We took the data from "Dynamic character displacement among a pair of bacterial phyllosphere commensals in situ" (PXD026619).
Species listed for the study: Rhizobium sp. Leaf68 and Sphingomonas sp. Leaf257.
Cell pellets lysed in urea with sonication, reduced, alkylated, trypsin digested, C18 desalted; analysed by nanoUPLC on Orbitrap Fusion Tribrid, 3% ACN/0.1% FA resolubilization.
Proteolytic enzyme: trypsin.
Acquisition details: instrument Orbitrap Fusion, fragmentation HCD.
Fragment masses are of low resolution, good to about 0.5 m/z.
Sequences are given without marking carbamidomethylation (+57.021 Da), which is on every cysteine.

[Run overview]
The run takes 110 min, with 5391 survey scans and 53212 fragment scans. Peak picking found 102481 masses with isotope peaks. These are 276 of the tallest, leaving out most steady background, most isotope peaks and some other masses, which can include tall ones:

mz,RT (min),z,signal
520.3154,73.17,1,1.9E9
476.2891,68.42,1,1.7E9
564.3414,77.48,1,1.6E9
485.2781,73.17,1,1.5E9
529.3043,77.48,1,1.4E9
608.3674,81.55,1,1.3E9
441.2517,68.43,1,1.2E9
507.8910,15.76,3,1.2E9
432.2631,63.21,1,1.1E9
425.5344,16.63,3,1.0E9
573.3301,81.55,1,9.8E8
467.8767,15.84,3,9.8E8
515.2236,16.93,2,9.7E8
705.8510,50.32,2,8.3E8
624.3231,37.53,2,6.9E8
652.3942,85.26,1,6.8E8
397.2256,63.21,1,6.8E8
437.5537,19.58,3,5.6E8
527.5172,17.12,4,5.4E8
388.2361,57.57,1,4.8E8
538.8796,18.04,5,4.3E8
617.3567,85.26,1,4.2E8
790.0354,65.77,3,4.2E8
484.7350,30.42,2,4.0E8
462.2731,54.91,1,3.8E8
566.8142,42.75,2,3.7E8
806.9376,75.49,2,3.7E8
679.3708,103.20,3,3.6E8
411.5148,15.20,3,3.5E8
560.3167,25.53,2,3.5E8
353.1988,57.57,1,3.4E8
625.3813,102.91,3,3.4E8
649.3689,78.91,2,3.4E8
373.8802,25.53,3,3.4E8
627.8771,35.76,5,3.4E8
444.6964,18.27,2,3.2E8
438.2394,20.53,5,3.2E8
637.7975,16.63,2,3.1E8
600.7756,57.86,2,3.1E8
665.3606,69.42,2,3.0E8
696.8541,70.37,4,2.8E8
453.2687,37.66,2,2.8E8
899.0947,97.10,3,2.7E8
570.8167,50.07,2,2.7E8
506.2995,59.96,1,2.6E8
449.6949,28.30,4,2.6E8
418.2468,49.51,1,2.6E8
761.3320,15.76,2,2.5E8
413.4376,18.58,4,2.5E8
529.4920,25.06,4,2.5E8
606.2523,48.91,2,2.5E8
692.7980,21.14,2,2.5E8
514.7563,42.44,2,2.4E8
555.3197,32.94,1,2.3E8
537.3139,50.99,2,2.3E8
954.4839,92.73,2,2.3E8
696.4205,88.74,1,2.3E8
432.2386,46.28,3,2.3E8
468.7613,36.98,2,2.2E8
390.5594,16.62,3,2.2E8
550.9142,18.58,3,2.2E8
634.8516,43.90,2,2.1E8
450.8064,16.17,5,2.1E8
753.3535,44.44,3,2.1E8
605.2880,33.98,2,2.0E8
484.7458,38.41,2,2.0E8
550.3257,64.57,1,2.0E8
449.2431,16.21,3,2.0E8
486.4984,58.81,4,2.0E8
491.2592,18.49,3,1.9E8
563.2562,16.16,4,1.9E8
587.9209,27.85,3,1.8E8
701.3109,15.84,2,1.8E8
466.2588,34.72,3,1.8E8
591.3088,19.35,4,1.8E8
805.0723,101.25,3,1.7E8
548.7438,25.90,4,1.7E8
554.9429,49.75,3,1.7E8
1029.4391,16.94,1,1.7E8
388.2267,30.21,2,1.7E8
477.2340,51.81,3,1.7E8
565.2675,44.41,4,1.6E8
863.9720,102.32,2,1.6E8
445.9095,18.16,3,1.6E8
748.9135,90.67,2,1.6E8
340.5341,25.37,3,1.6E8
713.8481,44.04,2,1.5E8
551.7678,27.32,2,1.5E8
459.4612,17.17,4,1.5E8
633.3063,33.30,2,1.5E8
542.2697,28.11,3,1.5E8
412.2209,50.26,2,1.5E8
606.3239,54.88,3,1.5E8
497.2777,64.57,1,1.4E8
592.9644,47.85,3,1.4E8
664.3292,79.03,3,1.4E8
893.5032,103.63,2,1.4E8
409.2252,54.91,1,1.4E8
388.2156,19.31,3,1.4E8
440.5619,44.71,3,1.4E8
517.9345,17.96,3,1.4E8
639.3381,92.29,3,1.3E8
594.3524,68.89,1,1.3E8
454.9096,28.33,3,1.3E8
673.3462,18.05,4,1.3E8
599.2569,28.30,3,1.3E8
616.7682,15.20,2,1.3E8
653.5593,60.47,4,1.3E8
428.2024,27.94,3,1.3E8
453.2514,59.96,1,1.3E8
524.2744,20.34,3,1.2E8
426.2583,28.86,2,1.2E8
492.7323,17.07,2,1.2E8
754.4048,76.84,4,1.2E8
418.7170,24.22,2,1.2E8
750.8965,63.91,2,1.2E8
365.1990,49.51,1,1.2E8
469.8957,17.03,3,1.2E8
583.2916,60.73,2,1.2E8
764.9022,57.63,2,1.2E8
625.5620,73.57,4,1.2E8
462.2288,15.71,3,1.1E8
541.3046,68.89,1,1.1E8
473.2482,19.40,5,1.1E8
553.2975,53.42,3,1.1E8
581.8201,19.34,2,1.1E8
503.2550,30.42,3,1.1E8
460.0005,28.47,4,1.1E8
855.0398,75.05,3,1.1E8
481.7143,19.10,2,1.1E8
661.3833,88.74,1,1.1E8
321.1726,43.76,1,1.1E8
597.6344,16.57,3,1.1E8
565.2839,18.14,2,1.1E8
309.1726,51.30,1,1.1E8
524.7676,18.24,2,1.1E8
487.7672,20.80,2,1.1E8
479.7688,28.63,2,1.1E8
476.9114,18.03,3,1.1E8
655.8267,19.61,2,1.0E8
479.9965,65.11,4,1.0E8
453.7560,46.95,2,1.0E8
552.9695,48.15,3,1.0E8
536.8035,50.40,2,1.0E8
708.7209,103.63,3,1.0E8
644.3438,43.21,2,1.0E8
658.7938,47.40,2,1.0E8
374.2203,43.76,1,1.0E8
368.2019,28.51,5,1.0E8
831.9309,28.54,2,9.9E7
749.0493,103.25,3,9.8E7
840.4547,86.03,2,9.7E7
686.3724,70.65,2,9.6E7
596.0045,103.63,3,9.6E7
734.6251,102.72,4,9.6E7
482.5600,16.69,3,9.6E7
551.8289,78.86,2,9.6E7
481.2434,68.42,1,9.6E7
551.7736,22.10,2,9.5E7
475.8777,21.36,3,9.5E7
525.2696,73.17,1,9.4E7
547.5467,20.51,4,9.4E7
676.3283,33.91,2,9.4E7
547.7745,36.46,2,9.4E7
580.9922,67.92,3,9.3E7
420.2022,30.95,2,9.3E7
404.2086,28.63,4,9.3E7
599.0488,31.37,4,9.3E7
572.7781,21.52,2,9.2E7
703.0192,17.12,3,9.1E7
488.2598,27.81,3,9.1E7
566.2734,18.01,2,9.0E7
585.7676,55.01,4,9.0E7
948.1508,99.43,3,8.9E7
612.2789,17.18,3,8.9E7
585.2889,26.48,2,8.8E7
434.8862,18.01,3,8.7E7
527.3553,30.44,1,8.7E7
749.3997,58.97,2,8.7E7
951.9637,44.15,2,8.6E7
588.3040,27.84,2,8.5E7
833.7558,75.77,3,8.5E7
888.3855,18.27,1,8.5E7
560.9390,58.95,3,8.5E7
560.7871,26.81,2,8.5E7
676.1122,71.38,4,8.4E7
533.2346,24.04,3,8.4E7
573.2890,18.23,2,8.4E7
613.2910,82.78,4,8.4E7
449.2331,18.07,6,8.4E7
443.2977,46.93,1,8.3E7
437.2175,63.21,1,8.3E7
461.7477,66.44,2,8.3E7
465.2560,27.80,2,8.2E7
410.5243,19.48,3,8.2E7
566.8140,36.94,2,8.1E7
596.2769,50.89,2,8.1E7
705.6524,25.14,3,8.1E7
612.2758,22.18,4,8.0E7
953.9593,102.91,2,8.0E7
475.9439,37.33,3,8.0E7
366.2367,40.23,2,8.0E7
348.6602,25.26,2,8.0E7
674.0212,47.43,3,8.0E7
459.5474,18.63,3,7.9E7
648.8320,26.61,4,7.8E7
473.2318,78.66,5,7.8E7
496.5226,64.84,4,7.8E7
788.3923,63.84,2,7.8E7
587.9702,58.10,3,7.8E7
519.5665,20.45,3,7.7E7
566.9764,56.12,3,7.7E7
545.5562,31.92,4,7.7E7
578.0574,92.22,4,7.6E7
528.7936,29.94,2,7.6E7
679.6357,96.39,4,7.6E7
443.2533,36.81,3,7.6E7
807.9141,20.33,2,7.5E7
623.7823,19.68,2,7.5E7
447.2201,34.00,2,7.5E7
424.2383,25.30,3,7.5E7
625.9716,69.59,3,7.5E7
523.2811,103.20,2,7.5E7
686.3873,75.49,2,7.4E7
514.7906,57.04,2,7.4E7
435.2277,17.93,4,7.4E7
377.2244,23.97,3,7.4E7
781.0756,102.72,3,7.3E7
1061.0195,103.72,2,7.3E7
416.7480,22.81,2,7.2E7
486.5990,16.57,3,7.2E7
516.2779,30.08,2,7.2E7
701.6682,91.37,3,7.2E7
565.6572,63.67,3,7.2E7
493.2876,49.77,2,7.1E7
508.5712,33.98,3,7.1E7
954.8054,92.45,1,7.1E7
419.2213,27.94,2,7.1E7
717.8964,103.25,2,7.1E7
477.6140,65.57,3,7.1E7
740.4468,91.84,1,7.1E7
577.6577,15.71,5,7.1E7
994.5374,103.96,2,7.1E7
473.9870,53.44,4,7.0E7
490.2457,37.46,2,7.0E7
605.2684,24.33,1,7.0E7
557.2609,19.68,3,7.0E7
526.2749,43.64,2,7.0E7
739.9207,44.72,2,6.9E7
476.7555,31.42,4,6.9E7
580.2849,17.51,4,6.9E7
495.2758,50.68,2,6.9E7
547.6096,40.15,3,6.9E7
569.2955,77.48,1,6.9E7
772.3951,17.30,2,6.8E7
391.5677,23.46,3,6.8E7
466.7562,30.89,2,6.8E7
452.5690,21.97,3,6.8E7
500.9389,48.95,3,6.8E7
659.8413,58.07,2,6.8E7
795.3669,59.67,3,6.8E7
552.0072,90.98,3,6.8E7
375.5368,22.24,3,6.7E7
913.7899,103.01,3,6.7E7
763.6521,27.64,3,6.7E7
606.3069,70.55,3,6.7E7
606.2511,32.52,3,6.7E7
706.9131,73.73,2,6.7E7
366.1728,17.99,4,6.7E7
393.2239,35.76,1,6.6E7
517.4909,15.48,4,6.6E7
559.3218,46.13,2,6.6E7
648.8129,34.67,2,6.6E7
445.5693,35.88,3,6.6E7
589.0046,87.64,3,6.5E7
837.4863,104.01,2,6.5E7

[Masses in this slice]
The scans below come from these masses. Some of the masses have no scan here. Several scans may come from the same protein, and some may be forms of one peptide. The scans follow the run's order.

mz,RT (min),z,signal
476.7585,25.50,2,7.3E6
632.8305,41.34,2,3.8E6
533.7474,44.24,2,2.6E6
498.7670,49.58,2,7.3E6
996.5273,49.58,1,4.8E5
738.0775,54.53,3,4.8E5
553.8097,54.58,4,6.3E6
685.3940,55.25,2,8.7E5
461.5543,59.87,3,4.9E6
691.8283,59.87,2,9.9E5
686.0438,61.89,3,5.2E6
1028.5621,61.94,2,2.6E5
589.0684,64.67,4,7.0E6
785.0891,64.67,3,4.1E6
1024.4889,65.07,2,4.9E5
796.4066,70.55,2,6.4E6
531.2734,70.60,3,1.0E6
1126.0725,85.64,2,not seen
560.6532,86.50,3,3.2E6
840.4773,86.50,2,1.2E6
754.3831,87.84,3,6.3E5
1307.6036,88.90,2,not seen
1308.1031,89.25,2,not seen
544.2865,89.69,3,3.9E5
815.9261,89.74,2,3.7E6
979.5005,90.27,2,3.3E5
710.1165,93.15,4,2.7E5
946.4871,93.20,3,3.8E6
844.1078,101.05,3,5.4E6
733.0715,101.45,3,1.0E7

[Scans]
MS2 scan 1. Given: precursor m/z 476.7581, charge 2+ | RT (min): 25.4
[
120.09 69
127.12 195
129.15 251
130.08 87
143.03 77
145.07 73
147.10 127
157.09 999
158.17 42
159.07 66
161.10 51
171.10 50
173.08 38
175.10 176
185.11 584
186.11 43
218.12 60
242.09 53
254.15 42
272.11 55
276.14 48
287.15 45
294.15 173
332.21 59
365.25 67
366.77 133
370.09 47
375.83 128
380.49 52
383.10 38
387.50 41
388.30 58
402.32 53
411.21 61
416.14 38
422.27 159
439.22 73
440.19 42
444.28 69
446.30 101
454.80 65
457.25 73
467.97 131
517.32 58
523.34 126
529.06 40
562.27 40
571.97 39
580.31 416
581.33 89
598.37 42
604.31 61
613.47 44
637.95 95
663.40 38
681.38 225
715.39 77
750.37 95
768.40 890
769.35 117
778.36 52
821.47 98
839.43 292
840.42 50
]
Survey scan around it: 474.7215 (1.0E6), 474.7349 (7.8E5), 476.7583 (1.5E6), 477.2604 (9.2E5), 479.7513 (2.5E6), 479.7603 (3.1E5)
Identified fragments: y1 147.10, y2 294.15, y3 365.25, y4 422.27, y5 523.34, y6 580.31, y7 681.38, y8 768.40, y9 839.43, b2 185.11, b3 272.11, y1-H2O 129.15, y2-H2O 276.14, y6-H2O 562.27, y7-H2O 663.40, y8-H2O 750.37, y8-H2O^2 375.83, y9-H2O 821.47, b3-H2O 254.15, a2 157.09, precursor-H2O^2 467.97, immonium F 120.09, y6 iso1 581.33, y8 iso1 769.35, y9 iso1 840.42
Leading candidate: LASTGTGAFK
Probability: 99%
Other contenders: nothing close

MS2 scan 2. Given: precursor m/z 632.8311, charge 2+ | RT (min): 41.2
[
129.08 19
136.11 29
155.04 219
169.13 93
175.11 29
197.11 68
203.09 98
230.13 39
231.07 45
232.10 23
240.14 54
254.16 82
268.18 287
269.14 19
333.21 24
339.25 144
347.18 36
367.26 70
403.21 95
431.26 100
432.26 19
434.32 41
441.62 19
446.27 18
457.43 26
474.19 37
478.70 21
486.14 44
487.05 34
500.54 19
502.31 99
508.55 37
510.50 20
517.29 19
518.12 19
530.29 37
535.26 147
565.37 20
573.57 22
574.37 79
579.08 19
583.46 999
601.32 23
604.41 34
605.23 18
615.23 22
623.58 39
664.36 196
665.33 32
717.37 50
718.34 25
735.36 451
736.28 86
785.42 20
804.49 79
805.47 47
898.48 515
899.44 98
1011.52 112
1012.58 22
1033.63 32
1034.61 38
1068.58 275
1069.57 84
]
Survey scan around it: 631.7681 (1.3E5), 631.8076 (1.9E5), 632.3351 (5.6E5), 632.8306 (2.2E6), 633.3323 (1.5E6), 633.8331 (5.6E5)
Identified fragments: y1 175.11, y2 232.10, y3 333.21, y4 434.32, y5 535.26, y6 664.36, y7 735.36, y8 898.48, y9 1011.52, y10 1068.58, y11^2 583.46, b2 197.11, b3 254.16, b4 367.26, b5 530.29, b6 601.32, b10 1033.63, y5-H2O 517.29, y7-H2O 717.37, a2 169.13, a4 339.25, a5 502.31, immonium Y 136.11, y6 iso1 665.33, y7 iso1 736.28, y8 iso1 899.44, y9 iso1 1012.58, y10 iso1 1069.57
Leading candidate: VPGLYAETTTGR
Probability: 99%
Other contenders: nothing close

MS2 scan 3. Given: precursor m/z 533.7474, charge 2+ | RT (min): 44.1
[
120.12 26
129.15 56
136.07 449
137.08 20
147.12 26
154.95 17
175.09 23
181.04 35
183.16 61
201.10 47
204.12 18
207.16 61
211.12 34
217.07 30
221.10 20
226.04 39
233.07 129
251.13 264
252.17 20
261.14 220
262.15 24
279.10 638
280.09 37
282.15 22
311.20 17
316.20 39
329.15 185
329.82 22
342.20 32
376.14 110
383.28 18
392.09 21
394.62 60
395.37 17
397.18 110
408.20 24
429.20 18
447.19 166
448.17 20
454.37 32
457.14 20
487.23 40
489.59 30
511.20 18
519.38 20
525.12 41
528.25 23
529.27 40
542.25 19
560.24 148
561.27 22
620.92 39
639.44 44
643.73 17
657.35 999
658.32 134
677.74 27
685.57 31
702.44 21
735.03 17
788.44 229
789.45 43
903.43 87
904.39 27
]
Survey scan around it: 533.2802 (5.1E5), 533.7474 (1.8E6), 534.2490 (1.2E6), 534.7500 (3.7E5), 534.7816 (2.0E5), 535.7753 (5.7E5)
Identified fragments: y1 147.12, y2 204.12, y3 261.14, y4 376.14, y5 447.19, y6 560.24, y7 657.35, y7^2 329.15, y8 788.44, y9 903.43, b2 279.10, y1-H2O 129.15, y5-H2O 429.20, y6-H2O 542.25, b3-H2O 392.09, a2 251.13, y5 iso1 448.17, y6 iso1 561.27, y7 iso1 658.32, y8 iso1 789.45, y9 iso1 904.39
Leading candidate: YDMPLADGGK
Probability: 98%
Other contenders: nothing close

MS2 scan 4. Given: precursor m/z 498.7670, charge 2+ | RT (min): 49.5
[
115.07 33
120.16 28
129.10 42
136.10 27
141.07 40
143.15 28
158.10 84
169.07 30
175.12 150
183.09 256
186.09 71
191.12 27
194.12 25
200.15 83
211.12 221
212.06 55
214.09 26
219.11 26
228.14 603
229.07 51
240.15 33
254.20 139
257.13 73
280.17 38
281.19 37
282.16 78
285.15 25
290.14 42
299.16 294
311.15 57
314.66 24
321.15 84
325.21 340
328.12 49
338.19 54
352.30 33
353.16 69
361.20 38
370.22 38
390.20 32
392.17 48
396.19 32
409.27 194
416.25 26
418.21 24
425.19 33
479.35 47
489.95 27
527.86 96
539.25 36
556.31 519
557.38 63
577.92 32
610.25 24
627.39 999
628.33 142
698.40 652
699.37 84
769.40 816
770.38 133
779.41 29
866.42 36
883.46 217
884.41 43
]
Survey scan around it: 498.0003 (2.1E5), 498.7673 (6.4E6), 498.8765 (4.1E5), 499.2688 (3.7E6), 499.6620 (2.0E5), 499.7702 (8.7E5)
Identified fragments: y1 175.12, y2 338.19, y3 409.27, y4 556.31, y5 627.39, y6 698.40, y7 769.40, y8 883.46, b2 228.14, b3 299.16, b4 370.22, y1-NH3 158.10, y2-NH3 321.15, y3-NH3 392.17, y4-NH3 539.25, y8-NH3 866.42, b2-NH3 211.12, b3-NH3 282.16, b4-H2O 352.30, b4-NH3 353.16, a2 200.15, immonium F 120.16, immonium Y 136.10, y4 iso1 557.38, y5 iso1 628.33, y6 iso1 699.37, y7 iso1 770.38, y8 iso1 884.41
Leading candidate: LNAAAFAYR
Probability: 99%
Other contenders: nothing close

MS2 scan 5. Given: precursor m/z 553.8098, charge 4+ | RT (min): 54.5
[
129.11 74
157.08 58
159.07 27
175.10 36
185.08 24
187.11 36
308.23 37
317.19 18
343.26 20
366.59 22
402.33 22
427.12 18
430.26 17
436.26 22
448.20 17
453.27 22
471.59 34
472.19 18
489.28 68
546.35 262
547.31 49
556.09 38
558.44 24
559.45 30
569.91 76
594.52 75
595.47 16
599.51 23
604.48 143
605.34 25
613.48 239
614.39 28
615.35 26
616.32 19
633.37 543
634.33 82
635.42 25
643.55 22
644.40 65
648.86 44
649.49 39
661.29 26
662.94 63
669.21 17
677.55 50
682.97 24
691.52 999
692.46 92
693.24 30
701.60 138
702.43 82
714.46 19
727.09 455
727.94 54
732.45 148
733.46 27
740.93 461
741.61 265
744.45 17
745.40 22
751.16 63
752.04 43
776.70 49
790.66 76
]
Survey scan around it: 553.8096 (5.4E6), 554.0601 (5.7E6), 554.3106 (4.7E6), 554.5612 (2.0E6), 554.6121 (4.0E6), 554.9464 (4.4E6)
Identified fragments: y1 175.10, y3 402.33, y4 489.28, y5 546.35, y6 633.37, y7 732.45, b11^2 613.48, b12^2 662.94, b13^2 691.52, b14^2 740.93, b15^2 790.66, a1 129.11, b11-H2O^2 or b18^3 604.48, y5 iso1 547.31, y6 iso1 634.33, y7 iso1 733.46
Leading candidate: RSESLNRVPVSVGVVSGSNLR
Probability: 99%
Other contenders: nothing close

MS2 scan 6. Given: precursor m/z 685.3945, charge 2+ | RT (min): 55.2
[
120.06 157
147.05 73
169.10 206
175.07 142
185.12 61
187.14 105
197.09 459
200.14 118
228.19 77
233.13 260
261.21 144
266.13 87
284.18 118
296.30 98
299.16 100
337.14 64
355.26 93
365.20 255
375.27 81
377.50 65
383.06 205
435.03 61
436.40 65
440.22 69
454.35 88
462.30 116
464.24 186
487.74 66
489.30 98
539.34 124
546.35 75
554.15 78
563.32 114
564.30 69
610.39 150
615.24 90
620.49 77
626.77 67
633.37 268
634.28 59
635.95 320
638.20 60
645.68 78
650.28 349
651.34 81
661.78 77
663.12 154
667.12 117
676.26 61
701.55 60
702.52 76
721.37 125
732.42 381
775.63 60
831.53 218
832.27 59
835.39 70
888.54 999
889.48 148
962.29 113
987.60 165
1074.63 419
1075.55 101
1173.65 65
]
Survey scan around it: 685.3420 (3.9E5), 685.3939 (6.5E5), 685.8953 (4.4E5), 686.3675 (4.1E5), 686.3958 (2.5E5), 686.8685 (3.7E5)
Against scan 5, this peptide measures about 842.44 Da lighter. The peaks in common include scan 5's y1, y4, y5, y6 and y7.
Identified fragments: y1 175.07, y4 489.30, y5 546.35, y6 633.37, y7 732.42, y8 831.53, y9 888.54, y10 987.60, y11 1074.63, y12 1173.65, y13^2 635.95, b2 197.09, b3 296.30, b6 539.34, b4-H2O 365.20, b5-H2O 464.24, b7-H2O 620.49, a2 169.10, a4 355.26, a5 454.35, a7 610.39, y6 iso1 634.28, y9 iso1 889.48, y11 iso1 1075.55
Leading candidate: VPVSVGVVSGSNLR
Probability: 99%
Other contenders: nothing close

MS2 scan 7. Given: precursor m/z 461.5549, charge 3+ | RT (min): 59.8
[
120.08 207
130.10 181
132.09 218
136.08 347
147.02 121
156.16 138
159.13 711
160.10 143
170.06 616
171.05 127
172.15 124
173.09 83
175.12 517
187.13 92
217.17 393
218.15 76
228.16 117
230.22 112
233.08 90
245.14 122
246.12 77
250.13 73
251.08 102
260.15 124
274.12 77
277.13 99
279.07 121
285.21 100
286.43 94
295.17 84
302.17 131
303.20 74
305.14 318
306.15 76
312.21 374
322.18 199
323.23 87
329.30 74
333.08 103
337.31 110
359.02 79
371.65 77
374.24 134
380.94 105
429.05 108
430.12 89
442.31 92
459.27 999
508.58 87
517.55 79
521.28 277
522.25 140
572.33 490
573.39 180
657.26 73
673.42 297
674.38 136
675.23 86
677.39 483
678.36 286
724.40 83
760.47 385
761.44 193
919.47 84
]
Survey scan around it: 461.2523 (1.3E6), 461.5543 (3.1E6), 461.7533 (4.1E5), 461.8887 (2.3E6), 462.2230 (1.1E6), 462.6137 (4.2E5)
Identified fragments: y1 175.12, y2 312.21, y3 459.27, y3^2 230.22, y4 572.33, y5 673.42, y5^2 337.31, y6 760.47, y6^2 380.94, y9^2 517.55, y2-NH3 295.17, y6-H2O^2 371.65, a2 322.18, immonium F 120.08, immonium Y 136.08, immonium W 159.13, y4 iso1 573.39, y5 iso1 674.38, y6 iso1 761.44
Leading candidate: WYDGTSTLFHR
Probability: 99%
Other contenders: nothing close

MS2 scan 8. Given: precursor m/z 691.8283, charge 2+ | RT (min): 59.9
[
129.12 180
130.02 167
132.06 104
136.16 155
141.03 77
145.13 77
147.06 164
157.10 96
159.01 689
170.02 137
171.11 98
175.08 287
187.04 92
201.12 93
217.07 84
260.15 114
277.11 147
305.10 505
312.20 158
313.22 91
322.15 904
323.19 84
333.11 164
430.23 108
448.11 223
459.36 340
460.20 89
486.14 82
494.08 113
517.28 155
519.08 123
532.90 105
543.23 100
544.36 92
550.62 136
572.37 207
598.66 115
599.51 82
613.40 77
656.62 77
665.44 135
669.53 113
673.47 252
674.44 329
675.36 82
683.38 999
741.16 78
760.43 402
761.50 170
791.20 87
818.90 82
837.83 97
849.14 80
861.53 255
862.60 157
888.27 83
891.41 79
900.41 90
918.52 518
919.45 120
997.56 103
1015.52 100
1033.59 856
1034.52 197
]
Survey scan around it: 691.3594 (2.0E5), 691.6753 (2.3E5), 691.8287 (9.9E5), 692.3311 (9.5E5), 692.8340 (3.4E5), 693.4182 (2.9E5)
Same neutral mass as scan 7, in a different charge state and at about the same time. Recurring here: that scan's y1, y2, y3, y4, y5, y6 and y9^2.
Identified fragments: y1 175.08, y2 312.20, y3 459.36, y4 572.37, y5 673.47, y6 760.43, y7 861.53, y8 918.52, y9 1033.59, y9^2 517.28, y1-H2O 157.10, y9-H2O 1015.52, a2 322.15, immonium Y 136.16, y3 iso1 460.20, y6 iso1 761.50, y7 iso1 862.60, y8 iso1 919.45, y9 iso1 1034.52
Leading candidate: WYDGTSTLFHR
Probability: 99%
Other contenders: nothing close

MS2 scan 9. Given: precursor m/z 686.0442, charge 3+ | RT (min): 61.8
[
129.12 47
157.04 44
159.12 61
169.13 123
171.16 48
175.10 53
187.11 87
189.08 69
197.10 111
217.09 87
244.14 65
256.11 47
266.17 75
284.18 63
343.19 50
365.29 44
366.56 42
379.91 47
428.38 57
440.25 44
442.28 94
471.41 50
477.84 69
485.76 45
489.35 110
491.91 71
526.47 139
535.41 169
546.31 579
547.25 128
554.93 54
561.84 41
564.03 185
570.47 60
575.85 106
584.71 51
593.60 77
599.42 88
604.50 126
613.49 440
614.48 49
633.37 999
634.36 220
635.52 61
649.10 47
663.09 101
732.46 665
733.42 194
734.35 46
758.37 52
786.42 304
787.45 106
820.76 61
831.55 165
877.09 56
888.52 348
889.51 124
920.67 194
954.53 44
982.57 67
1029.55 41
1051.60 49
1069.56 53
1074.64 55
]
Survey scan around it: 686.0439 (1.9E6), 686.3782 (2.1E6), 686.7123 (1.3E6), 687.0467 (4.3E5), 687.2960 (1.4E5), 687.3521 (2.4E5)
Compared with scan 5, this peptide measures about 156.10 Da lighter. The peaks in common include that scan's y1, y4, y5, y6 and y7. Shifted by that mass, divided by the ion's charge: that scan's b11^2 to 535.41 (b10^2 here), b13^2 to 613.49 (b12^2 here), b14^2 to 663.09 (b13^2 here).
Identified fragments: y1 175.10, y4 489.35, y5 546.31, y6 633.37, y7 732.46, y8 831.55, y9 888.52, y11 1074.64, y17^2 877.09, y18^2 920.67, b2 217.09, b7 786.42, b8^2 442.28, b9 982.57, b9^2 491.91, b10 1069.56, b10^2 535.41, b12^2 613.49, b13^2 663.09, b10-H2O 1051.60, b10-H2O^2 526.47, b11-H2O^2 575.85, b12-H2O^2 604.50, a2 189.08, a9 954.53, y5 iso1 547.25, y6 iso1 634.36, y7 iso1 733.42, b7 iso1 787.45, y9 iso1 889.51
Leading candidate: SESLNRVPVSVGVVSGSNLR
Probability: 99%
Other contenders: nothing close

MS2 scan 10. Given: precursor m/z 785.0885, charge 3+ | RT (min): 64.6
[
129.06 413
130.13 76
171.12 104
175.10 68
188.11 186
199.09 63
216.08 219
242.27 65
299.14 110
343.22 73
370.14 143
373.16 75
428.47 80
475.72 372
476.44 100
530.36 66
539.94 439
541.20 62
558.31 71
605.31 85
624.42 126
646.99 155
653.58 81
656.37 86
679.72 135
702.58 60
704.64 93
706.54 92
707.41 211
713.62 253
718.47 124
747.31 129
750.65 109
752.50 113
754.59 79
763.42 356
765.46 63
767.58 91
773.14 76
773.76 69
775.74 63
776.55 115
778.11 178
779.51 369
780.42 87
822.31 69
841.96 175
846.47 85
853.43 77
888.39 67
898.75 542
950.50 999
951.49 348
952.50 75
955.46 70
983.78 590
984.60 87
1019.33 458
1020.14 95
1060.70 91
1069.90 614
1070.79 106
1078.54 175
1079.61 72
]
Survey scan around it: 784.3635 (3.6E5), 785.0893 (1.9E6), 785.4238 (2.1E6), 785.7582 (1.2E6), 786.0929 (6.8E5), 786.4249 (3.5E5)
Identified fragments: y1 175.10, y5 624.42, y6 752.50, y7 853.43, y8 950.50, y8^2 475.72, y9 1078.54, y9^2 539.94, y11^2 646.99, y12^2 704.64, y13^2 778.11, y14^2 841.96, y15^2 898.75, y17^2 983.78, y17^3 656.37, y18^2 1019.33, y18^3 679.72, y19^2 1069.90, y19^3 713.62, y20^3 747.31, b2 216.08, b6 558.31, b13^2 702.58, y3-NH3 373.16, b2-NH3 199.09, b3-H2O 299.14, b4-H2O 370.14, b6-NH3 541.20, a2 188.11, a6 530.36, y19-H2O^2 or y9-H2O 1060.70, precursor-H2O^3 779.51, y8 iso1 951.49, y9 iso1 1079.61
Leading candidate: NTTAGIIKFDTIKPTQSFQSR
Probability: 99%
Other contenders: nothing close

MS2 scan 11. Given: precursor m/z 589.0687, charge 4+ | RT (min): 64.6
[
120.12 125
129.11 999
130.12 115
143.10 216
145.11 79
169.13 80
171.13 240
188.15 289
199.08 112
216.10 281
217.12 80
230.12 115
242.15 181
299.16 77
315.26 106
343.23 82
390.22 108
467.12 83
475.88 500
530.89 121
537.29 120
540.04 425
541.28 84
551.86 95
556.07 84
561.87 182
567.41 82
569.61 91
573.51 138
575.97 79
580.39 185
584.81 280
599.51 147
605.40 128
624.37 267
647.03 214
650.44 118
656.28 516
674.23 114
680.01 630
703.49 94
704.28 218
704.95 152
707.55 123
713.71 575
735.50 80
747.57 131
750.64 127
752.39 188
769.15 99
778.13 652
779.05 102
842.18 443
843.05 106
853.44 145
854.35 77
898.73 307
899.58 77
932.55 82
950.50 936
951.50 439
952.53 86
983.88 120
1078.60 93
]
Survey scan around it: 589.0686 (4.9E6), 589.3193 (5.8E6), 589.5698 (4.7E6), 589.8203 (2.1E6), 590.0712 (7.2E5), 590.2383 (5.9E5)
The same neutral mass as scan 10, at another charge and at about the same time. Shared peaks include that scan's y12^2, y13^2, y14^2, y15^2, y17^2, y17^3, y18^3 and y19^3.
Identified fragments: y3 390.22, y4 537.29, y5 624.37, y6 752.39, y7 853.44, y8 950.50, y8^2 475.88, y9 1078.60, y9^2 540.04, y11^2 647.03, y12^2 704.28, y13^2 778.13, y14^2 842.18, y14^3 561.87, y15^2 898.73, y15^3 599.51, y17^2 983.88, y17^3 656.28, y18^3 680.01, y19^3 713.71, b2 216.10, y8-H2O 932.55, b2-NH3 199.08, b3-H2O 299.16, a2 188.15, precursor-H2O^4 584.81, immonium F 120.12, y7 iso1 854.35, y8 iso1 951.50
Leading candidate: NTTAGIIKFDTIKPTQSFQSR
Probability: 99%
Other contenders: nothing close

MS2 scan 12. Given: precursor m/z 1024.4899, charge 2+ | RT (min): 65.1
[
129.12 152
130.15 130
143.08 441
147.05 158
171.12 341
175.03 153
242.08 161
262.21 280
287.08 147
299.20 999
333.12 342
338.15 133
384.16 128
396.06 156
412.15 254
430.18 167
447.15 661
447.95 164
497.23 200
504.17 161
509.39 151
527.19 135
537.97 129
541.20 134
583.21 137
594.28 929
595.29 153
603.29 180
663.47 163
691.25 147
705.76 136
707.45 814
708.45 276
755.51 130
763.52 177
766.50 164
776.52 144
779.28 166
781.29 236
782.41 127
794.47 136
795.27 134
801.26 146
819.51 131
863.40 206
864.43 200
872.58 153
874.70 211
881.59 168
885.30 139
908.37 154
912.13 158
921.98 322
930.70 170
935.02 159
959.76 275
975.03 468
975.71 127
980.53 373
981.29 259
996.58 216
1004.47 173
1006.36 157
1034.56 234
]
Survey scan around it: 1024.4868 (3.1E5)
Identified fragments: y1 147.05, y2 262.21, y3 333.12, y4 447.15, y5 594.28, y6 707.45, y8 863.40, y10 1034.56, b2 171.12, b3 299.20, b4 412.15, b6 583.21, y1-H2O 129.12, y4-NH3 430.18, b5-NH3 509.39, b8-H2O 794.47, a2 143.08, y5 iso1 595.29, y6 iso1 708.45
Leading candidate: GIQLNGNDSDGNGVLFNAN(+0.98)K
Probability: 98%
Other contenders: nothing close

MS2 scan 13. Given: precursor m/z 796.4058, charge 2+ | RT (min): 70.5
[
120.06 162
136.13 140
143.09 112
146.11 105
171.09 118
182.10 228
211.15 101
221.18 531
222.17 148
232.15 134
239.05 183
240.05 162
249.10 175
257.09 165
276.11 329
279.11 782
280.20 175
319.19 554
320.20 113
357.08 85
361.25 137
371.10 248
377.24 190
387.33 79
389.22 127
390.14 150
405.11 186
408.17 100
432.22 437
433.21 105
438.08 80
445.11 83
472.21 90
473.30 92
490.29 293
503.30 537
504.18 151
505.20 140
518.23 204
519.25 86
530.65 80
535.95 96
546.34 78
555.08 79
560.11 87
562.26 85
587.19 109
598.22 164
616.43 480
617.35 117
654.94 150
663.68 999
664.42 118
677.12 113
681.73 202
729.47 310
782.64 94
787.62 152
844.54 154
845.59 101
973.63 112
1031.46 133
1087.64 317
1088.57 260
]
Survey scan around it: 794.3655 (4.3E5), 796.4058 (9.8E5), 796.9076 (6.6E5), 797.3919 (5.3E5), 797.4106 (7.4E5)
Identified fragments: y2 232.15, y3 319.19, y4 432.22, y5 503.30, y6 616.43, y7 729.47, y8 844.54, y9 973.63, y11 1087.64, b2 249.10, b3 377.24, b5 562.26, a2 221.18, precursor-H2O^2 787.62, immonium F 120.06, y4 iso1 433.21, y5 iso1 504.18, y6 iso1 617.35, y8 iso1 845.59, y11 iso1 1088.57
Leading candidate: TFQQGGEDILALSGR
Probability: 99%
Other contenders: nothing close

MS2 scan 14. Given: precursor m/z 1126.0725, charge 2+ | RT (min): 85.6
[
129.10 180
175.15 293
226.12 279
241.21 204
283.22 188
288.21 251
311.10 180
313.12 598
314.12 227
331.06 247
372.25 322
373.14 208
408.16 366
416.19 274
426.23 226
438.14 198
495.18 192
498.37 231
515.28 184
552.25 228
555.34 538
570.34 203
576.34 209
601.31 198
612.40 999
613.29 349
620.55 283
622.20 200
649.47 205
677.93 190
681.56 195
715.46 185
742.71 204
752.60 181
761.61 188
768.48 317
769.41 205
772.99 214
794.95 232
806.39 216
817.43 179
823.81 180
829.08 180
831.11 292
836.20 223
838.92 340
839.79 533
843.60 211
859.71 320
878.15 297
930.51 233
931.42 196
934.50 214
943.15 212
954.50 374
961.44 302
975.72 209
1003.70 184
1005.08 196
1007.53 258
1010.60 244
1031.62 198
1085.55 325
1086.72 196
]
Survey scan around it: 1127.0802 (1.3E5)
Identified fragments: y1 175.15, y2 288.21, y4 498.37, y5 555.34, y6 612.40, y8 768.48, y10 954.50, y11 1085.55, y19^2 961.44, b4 331.06, b3-H2O 226.12, b4-H2O 313.12, b5-H2O 426.23, b7-H2O 570.34, a5 416.19, y6 iso1 613.29, y8 iso1 769.41, y11 iso1 1086.72
Leading candidate: ATASIGSYNTISMDAGVGGPLIR
Probability: 90%
Other contenders: nothing close

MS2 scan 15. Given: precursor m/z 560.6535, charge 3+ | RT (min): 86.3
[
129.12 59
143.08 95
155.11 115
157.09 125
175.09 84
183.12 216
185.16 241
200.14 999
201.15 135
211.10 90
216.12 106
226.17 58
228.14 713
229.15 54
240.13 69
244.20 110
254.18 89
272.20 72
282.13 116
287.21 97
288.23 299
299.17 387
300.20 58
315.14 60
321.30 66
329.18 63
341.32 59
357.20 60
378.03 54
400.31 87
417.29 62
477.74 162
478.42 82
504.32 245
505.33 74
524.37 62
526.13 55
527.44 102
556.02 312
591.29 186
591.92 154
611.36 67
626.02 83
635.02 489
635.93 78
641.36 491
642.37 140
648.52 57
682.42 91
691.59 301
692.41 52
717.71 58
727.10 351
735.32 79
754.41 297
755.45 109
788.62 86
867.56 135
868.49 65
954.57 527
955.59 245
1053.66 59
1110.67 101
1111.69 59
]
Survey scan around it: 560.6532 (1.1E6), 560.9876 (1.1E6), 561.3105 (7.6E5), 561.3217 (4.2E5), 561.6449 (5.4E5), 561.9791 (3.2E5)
Identified fragments: y1 175.09, y2 288.23, y3 417.29, y4 504.32, y5 641.36, y5^2 321.30, y6 754.41, y7 867.56, y8 954.57, y8^2 477.74, y9 1053.66, y9^2 527.44, y10 1110.67, y10^2 556.02, y11^2 591.29, y12^2 635.02, y13^2 691.59, y14^2 727.10, b2 228.14, b3 299.17, y1-H2O 157.09, y3-NH3 400.31, y12-H2O^2 626.02, y13-H2O^2 682.42, b2-NH3 211.10, b3-NH3 282.13, a2 200.14, y4 iso1 505.33, y5 iso1 642.37, y6 iso1 755.45, y7 iso1 868.49, y8 iso1 955.59, y10 iso1 1111.69
Leading candidate: NLALSAGVSLLHSEIR
Probability: 99%
Other contenders: nothing close

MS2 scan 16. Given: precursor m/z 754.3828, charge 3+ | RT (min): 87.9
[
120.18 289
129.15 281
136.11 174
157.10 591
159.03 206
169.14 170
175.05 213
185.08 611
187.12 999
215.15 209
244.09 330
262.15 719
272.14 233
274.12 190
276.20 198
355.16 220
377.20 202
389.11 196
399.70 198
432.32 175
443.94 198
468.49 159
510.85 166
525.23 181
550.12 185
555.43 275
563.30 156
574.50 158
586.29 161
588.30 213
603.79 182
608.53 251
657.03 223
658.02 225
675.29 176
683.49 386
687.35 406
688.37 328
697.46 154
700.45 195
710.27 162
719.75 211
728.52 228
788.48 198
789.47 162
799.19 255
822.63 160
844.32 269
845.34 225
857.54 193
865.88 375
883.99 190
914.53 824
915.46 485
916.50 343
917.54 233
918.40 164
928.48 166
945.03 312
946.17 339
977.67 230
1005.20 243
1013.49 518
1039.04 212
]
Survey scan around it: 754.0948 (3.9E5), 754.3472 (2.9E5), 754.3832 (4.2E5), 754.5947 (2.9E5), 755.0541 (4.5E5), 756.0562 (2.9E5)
Identified fragments: y1 175.05, y2 262.15, y3 377.20, y5 687.35, y8 914.53, y9 1013.49, y12^2 728.52, y15^2 865.88, y17^2 945.03, y19^2 1039.04, b2 185.08, b3 272.14, b4^2 187.12, b7 588.30, b4-H2O 355.16, a3 244.09, a2 or y1-H2O 157.10, y7 or y15-NH3^2 857.54, immonium F 120.18, immonium Y 136.11, immonium W 159.03, y8 iso1 915.46
Leading candidate: LASTGTGAFKWQVGGIYFDSR
Probability: 99%
Other contenders: nothing close

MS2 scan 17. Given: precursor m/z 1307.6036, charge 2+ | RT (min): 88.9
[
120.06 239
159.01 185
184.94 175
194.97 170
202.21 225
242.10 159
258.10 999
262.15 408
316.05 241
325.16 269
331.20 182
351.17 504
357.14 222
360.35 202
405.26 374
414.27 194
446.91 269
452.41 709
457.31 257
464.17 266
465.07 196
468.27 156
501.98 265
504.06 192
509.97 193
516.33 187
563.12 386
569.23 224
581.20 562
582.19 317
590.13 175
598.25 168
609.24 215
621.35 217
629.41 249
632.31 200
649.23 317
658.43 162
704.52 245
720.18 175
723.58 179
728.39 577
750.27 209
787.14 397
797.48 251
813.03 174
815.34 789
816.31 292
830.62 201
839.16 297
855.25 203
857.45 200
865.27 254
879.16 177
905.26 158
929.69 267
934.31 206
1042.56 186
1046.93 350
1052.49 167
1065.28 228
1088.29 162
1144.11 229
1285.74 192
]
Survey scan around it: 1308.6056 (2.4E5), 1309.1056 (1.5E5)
Identified fragments: y3 351.17, y4 452.41, y5 581.20, y6 728.39, y7 815.34, y9 1042.56, b2 159.01, b3 258.10, b4 405.26, b10-H2O 1052.49, immonium F 120.06, y7 iso1 816.31
Leading candidate: SAVFNSDFTTANSETNLSFETGFK
Probability: 90%
Other contenders: nothing close

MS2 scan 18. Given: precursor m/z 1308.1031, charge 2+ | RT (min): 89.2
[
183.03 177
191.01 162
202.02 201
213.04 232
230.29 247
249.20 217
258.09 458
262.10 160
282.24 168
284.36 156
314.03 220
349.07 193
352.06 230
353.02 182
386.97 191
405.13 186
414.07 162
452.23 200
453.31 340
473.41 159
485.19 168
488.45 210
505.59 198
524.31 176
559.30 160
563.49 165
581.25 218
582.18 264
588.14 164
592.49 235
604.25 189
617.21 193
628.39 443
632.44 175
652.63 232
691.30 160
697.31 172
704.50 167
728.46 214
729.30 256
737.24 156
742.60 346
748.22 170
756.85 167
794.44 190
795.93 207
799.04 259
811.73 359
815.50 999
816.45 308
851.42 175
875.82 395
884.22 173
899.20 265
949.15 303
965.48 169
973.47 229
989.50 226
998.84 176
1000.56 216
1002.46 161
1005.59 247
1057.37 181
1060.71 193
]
Identified fragments: y4 452.23, y5 581.25, y6 728.46, y7 815.50, b3 258.09, b4 405.13, b6-H2O 588.14, b8-NH3 851.42, y7 iso1 816.45
Leading candidate: SAVFNSDFTTANSETNLSFETGFK as its M+1 isotope
Probability: 90%
Other contenders: nothing close

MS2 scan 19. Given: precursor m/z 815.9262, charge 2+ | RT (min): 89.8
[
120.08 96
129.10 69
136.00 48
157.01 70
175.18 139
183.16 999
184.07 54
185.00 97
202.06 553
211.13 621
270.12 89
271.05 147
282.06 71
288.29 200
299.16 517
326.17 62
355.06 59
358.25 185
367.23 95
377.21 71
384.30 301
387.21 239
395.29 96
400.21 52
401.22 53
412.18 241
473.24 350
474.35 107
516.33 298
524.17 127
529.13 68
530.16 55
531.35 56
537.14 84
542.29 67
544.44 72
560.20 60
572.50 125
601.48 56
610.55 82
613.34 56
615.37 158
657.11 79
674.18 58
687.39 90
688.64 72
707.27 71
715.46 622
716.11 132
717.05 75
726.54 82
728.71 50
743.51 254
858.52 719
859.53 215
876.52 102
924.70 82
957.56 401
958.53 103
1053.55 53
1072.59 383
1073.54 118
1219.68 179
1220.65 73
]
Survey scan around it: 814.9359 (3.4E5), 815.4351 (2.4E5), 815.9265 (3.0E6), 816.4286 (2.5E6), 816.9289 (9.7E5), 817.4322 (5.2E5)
Identified fragments: y1 175.18, y2 288.29, y3 387.21, y4 516.33, y5 615.37, y6 743.51, y7 858.52, y8 957.56, y9 1072.59, y9^2 537.14, y10 1219.68, y10^2 610.55, y12^2 715.46, b2 202.06, b3 299.16, b4 412.18, y6-NH3 726.54, y10-H2O^2 601.48, b2-NH3 185.00, b3-NH3 282.06, b4-NH3 395.29, b5-NH3 542.29, a3 271.05, a4 384.30, a5 531.35, immonium F 120.08, y7 iso1 859.53, y8 iso1 958.53, y9 iso1 1073.54, y10 iso1 1220.65
Leading candidate: SNPIFDVDQVEVLR
Probability: 99%
Other contenders: nothing close

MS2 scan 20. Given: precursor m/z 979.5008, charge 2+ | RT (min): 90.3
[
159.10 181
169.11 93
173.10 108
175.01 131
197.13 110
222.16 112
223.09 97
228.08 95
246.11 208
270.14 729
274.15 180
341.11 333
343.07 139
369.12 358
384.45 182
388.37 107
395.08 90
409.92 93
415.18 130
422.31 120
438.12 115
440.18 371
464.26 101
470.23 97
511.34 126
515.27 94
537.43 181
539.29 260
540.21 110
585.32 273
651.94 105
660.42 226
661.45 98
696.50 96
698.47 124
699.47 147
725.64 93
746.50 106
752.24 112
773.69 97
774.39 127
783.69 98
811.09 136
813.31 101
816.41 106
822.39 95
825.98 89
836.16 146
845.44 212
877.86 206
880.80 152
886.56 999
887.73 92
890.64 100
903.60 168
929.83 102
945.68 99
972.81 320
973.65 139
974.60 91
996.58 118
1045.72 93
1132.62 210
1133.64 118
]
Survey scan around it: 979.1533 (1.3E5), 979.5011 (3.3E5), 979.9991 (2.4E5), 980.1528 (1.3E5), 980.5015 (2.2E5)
Identified fragments: y1 175.01, y5 585.32, y6 698.47, y7 813.31, y10 1132.62, y17^2 886.56, b4 341.11, y4-H2O 470.23, b2-H2O 169.11, b5-H2O 438.12, a2 159.10, y10 iso1 1133.64
Leading candidate: SVPGDVAVTGFDDLPLAER
Probability: 80%
Other contenders: nothing close

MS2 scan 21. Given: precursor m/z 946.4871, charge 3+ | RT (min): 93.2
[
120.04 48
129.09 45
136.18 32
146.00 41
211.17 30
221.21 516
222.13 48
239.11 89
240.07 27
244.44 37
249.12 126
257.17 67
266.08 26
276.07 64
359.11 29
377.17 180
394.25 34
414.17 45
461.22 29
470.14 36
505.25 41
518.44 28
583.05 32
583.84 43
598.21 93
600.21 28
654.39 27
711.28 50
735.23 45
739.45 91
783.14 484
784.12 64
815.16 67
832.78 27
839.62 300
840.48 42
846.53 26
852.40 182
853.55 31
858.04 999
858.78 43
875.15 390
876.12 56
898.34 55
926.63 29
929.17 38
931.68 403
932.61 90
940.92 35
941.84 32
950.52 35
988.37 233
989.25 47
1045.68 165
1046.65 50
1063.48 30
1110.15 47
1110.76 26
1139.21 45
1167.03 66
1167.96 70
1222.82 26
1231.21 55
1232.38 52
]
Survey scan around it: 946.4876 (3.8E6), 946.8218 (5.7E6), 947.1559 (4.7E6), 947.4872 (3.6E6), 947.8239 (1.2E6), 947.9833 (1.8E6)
Identified fragments: y7 735.23, y8 898.34, y14^2 739.45, y15^2 783.14, y16^2 839.62, y17^2 875.15, y18^2 931.68, y19^2 988.37, y20^2 1045.68, y21^2 1110.15, y23^2 1167.03, y24^2 1231.21, b2 249.12, b3 377.17, b4 505.25, y25-H2O^3 858.04, a2 221.21, immonium F 120.04, immonium Y 136.18
Leading candidate: TFQQGGEDILALSGRVPGLYAETTTGR
Probability: 99%
Other contenders: nothing close

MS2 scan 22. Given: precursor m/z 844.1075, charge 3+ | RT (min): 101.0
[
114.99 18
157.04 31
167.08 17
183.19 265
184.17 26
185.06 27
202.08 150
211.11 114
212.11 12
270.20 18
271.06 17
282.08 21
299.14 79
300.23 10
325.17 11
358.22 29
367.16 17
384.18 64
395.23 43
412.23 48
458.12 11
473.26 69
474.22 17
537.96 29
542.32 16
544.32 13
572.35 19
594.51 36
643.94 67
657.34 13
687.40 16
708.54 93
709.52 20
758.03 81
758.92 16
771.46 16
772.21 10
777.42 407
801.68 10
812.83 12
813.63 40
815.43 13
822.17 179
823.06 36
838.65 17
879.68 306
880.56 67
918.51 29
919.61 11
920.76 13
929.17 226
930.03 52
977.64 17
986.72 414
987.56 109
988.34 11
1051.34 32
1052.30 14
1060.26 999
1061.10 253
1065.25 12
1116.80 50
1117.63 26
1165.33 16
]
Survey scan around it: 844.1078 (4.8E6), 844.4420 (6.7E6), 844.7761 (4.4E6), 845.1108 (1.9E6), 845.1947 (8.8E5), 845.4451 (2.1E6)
Against scan 19, this peptide measures about 899.46 Da heavier. The peaks in common include scan 19's b2, b3 and b4. Shifted by that mass, divided by the ion's charge: that scan's y9^2 to 986.72 (y18^2 here), y10^2 to 1060.26 (y19^2 here).
Identified fragments: y9 918.51, y10^2 537.96, y11^2 594.51, y12^2 643.94, y13^2 708.54, y14^2 758.03, y15^2 822.17, y16^2 879.68, y17^2 929.17, y18^2 986.72, y19^2 1060.26, y20^2 1116.80, y21^3 777.42, b2 202.08, b3 299.14, b4 412.23, y1-H2O 157.04, b2-NH3 185.06, b3-NH3 282.08, b4-NH3 395.23, a4 384.18, y9 iso1 919.61
Leading candidate: SNPIFDVDQVEVLRGPQGSLFGR
Probability: 99%
Other contenders: nothing close

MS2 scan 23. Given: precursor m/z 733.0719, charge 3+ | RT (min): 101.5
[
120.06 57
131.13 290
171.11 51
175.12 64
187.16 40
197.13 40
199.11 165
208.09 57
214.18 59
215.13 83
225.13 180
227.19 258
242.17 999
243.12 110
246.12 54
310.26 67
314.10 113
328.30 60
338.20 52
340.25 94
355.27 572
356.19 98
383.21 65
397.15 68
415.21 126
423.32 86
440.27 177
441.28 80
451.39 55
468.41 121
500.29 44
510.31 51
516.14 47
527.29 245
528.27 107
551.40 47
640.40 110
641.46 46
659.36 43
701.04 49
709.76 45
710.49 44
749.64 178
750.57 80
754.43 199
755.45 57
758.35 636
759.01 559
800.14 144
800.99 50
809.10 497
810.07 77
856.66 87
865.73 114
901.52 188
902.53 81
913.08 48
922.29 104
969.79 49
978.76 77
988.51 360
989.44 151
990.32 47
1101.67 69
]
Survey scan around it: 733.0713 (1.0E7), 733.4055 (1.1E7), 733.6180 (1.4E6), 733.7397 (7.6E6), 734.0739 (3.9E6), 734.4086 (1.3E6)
Identified fragments: y1 175.12, y2 246.12, y3 383.21, y4 440.27, y5 527.29, y6 640.40, y7 754.43, y8 901.52, y9 988.51, y10 1101.67, y10^2 551.40, y12^2 659.36, y14^2 758.35, y15^2 809.10, y16^2 865.73, y17^2 922.29, y18^2 978.76, b2 242.17, b3 355.27, b4 468.41, y4-NH3 423.32, y5-NH3 510.31, y14-H2O^2 749.64, y15-H2O^2 800.14, y16-H2O^2 856.66, y17-H2O^2 913.08, b2-NH3 225.13, b3-NH3 338.20, a2 214.18, immonium F 120.06, b3 iso1 356.19, y5 iso1 528.27, y6 iso1 641.46, y7 iso1 755.45, y8 iso1 902.53, y9 iso1 989.44
Leading candidate: LQLLLTPTDTLSFNLSGHAR
Probability: 99%
Other contenders: nothing close

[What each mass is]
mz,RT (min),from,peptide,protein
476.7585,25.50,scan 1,LASTGTGAFK,TonB-dependent receptor (A0A7Y7USK9)
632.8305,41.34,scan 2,VPGLYAETTTGR,TonB-dependent receptor (A0A7Y7USK9)
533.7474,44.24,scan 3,YDMPLADGGK,a variant or close relative of TonB-dependent receptor (A0A7Y7USK9)
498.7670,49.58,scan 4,LNAAAFAYR,TonB-dependent receptor (A0A7Y7USK9)
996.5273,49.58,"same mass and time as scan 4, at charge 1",LNAAAFAYR,TonB-dependent receptor (A0A7Y7USK9)
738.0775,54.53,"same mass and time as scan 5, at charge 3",RSESLNRVPVSVGVVSGSNLR,TonB-dependent receptor (A0A7Y7USK9)
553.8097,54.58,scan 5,RSESLNRVPVSVGVVSGSNLR,TonB-dependent receptor (A0A7Y7USK9)
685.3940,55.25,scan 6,VPVSVGVVSGSNLR,TonB-dependent receptor (A0A7Y7USK9)
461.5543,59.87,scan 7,WYDGTSTLFHR,TonB-dependent receptor (A0A7Y7USK9)
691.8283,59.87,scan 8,WYDGTSTLFHR,TonB-dependent receptor (A0A7Y7USK9)
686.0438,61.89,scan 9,SESLNRVPVSVGVVSGSNLR,TonB-dependent receptor (A0A7Y7USK9)
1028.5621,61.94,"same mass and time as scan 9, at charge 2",SESLNRVPVSVGVVSGSNLR,TonB-dependent receptor (A0A7Y7USK9)
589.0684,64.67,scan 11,NTTAGIIKFDTIKPTQSFQSR,TonB-dependent receptor (A0A7Y7USK9)
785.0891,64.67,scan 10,NTTAGIIKFDTIKPTQSFQSR,TonB-dependent receptor (A0A7Y7USK9)
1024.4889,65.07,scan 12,GIQLNGNDSDGNGVLFNAN(+0.98)K,TonB-dependent receptor (A0A7Y7USK9)
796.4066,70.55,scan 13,TFQQGGEDILALSGR,TonB-dependent receptor (A0A7Y7USK9)
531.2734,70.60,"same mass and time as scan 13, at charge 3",TFQQGGEDILALSGR,TonB-dependent receptor (A0A7Y7USK9)
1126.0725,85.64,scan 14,ATASIGSYNTISMDAGVGGPLIR,TonB-dependent receptor (A0A7Y7USK9)
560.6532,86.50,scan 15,NLALSAGVSLLHSEIR,TonB-dependent receptor (A0A7Y7USK9)
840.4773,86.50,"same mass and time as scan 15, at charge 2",NLALSAGVSLLHSEIR,TonB-dependent receptor (A0A7Y7USK9)
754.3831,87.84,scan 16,LASTGTGAFKWQVGGIYFDSR,TonB-dependent receptor (A0A7Y7USK9)
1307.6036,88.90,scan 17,SAVFNSDFTTANSETNLSFETGFK,TonB-dependent receptor (A0A7Y7USK9)
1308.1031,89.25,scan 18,SAVFNSDFTTANSETNLSFETGFK as its M+1 isotope,TonB-dependent receptor (A0A7Y7USK9)
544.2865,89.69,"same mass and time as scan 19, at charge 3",SNPIFDVDQVEVLR,a variant or close relative of TonB-dependent receptor (A0A7Y7USK9)
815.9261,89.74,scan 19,SNPIFDVDQVEVLR,a variant or close relative of TonB-dependent receptor (A0A7Y7USK9)
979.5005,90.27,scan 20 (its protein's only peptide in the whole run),SVPGDVAVTGFDDLPLAER (uncertain),"LacI family DNA-binding transcriptional regulator (A0ABU5LP44), if the peptide is right (rests on one peptide)"
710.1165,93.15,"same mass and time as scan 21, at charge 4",TFQQGGEDILALSGRVPGLYAETTTGR,TonB-dependent receptor (A0A7Y7USK9)
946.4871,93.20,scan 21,TFQQGGEDILALSGRVPGLYAETTTGR,TonB-dependent receptor (A0A7Y7USK9)
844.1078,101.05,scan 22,SNPIFDVDQVEVLRGPQGSLFGR,a variant or close relative of TonB-dependent receptor (A0A7Y7USK9)
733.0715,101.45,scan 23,LQLLLTPTDTLSFNLSGHAR,TonB-dependent receptor (A0A7Y7USK9)

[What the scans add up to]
- Scans 1, 2, 3, 4, 5, 6, 7, 8, 9, 10, 11, 12, 13, 14, 15, 16, 17, 18, 19, 21, 22 and 23: 19 peptides of TonB-dependent receptor (HKX05_15570, A0A7Y7USK9, Sphingomonas sanguinis) or of its close relatives.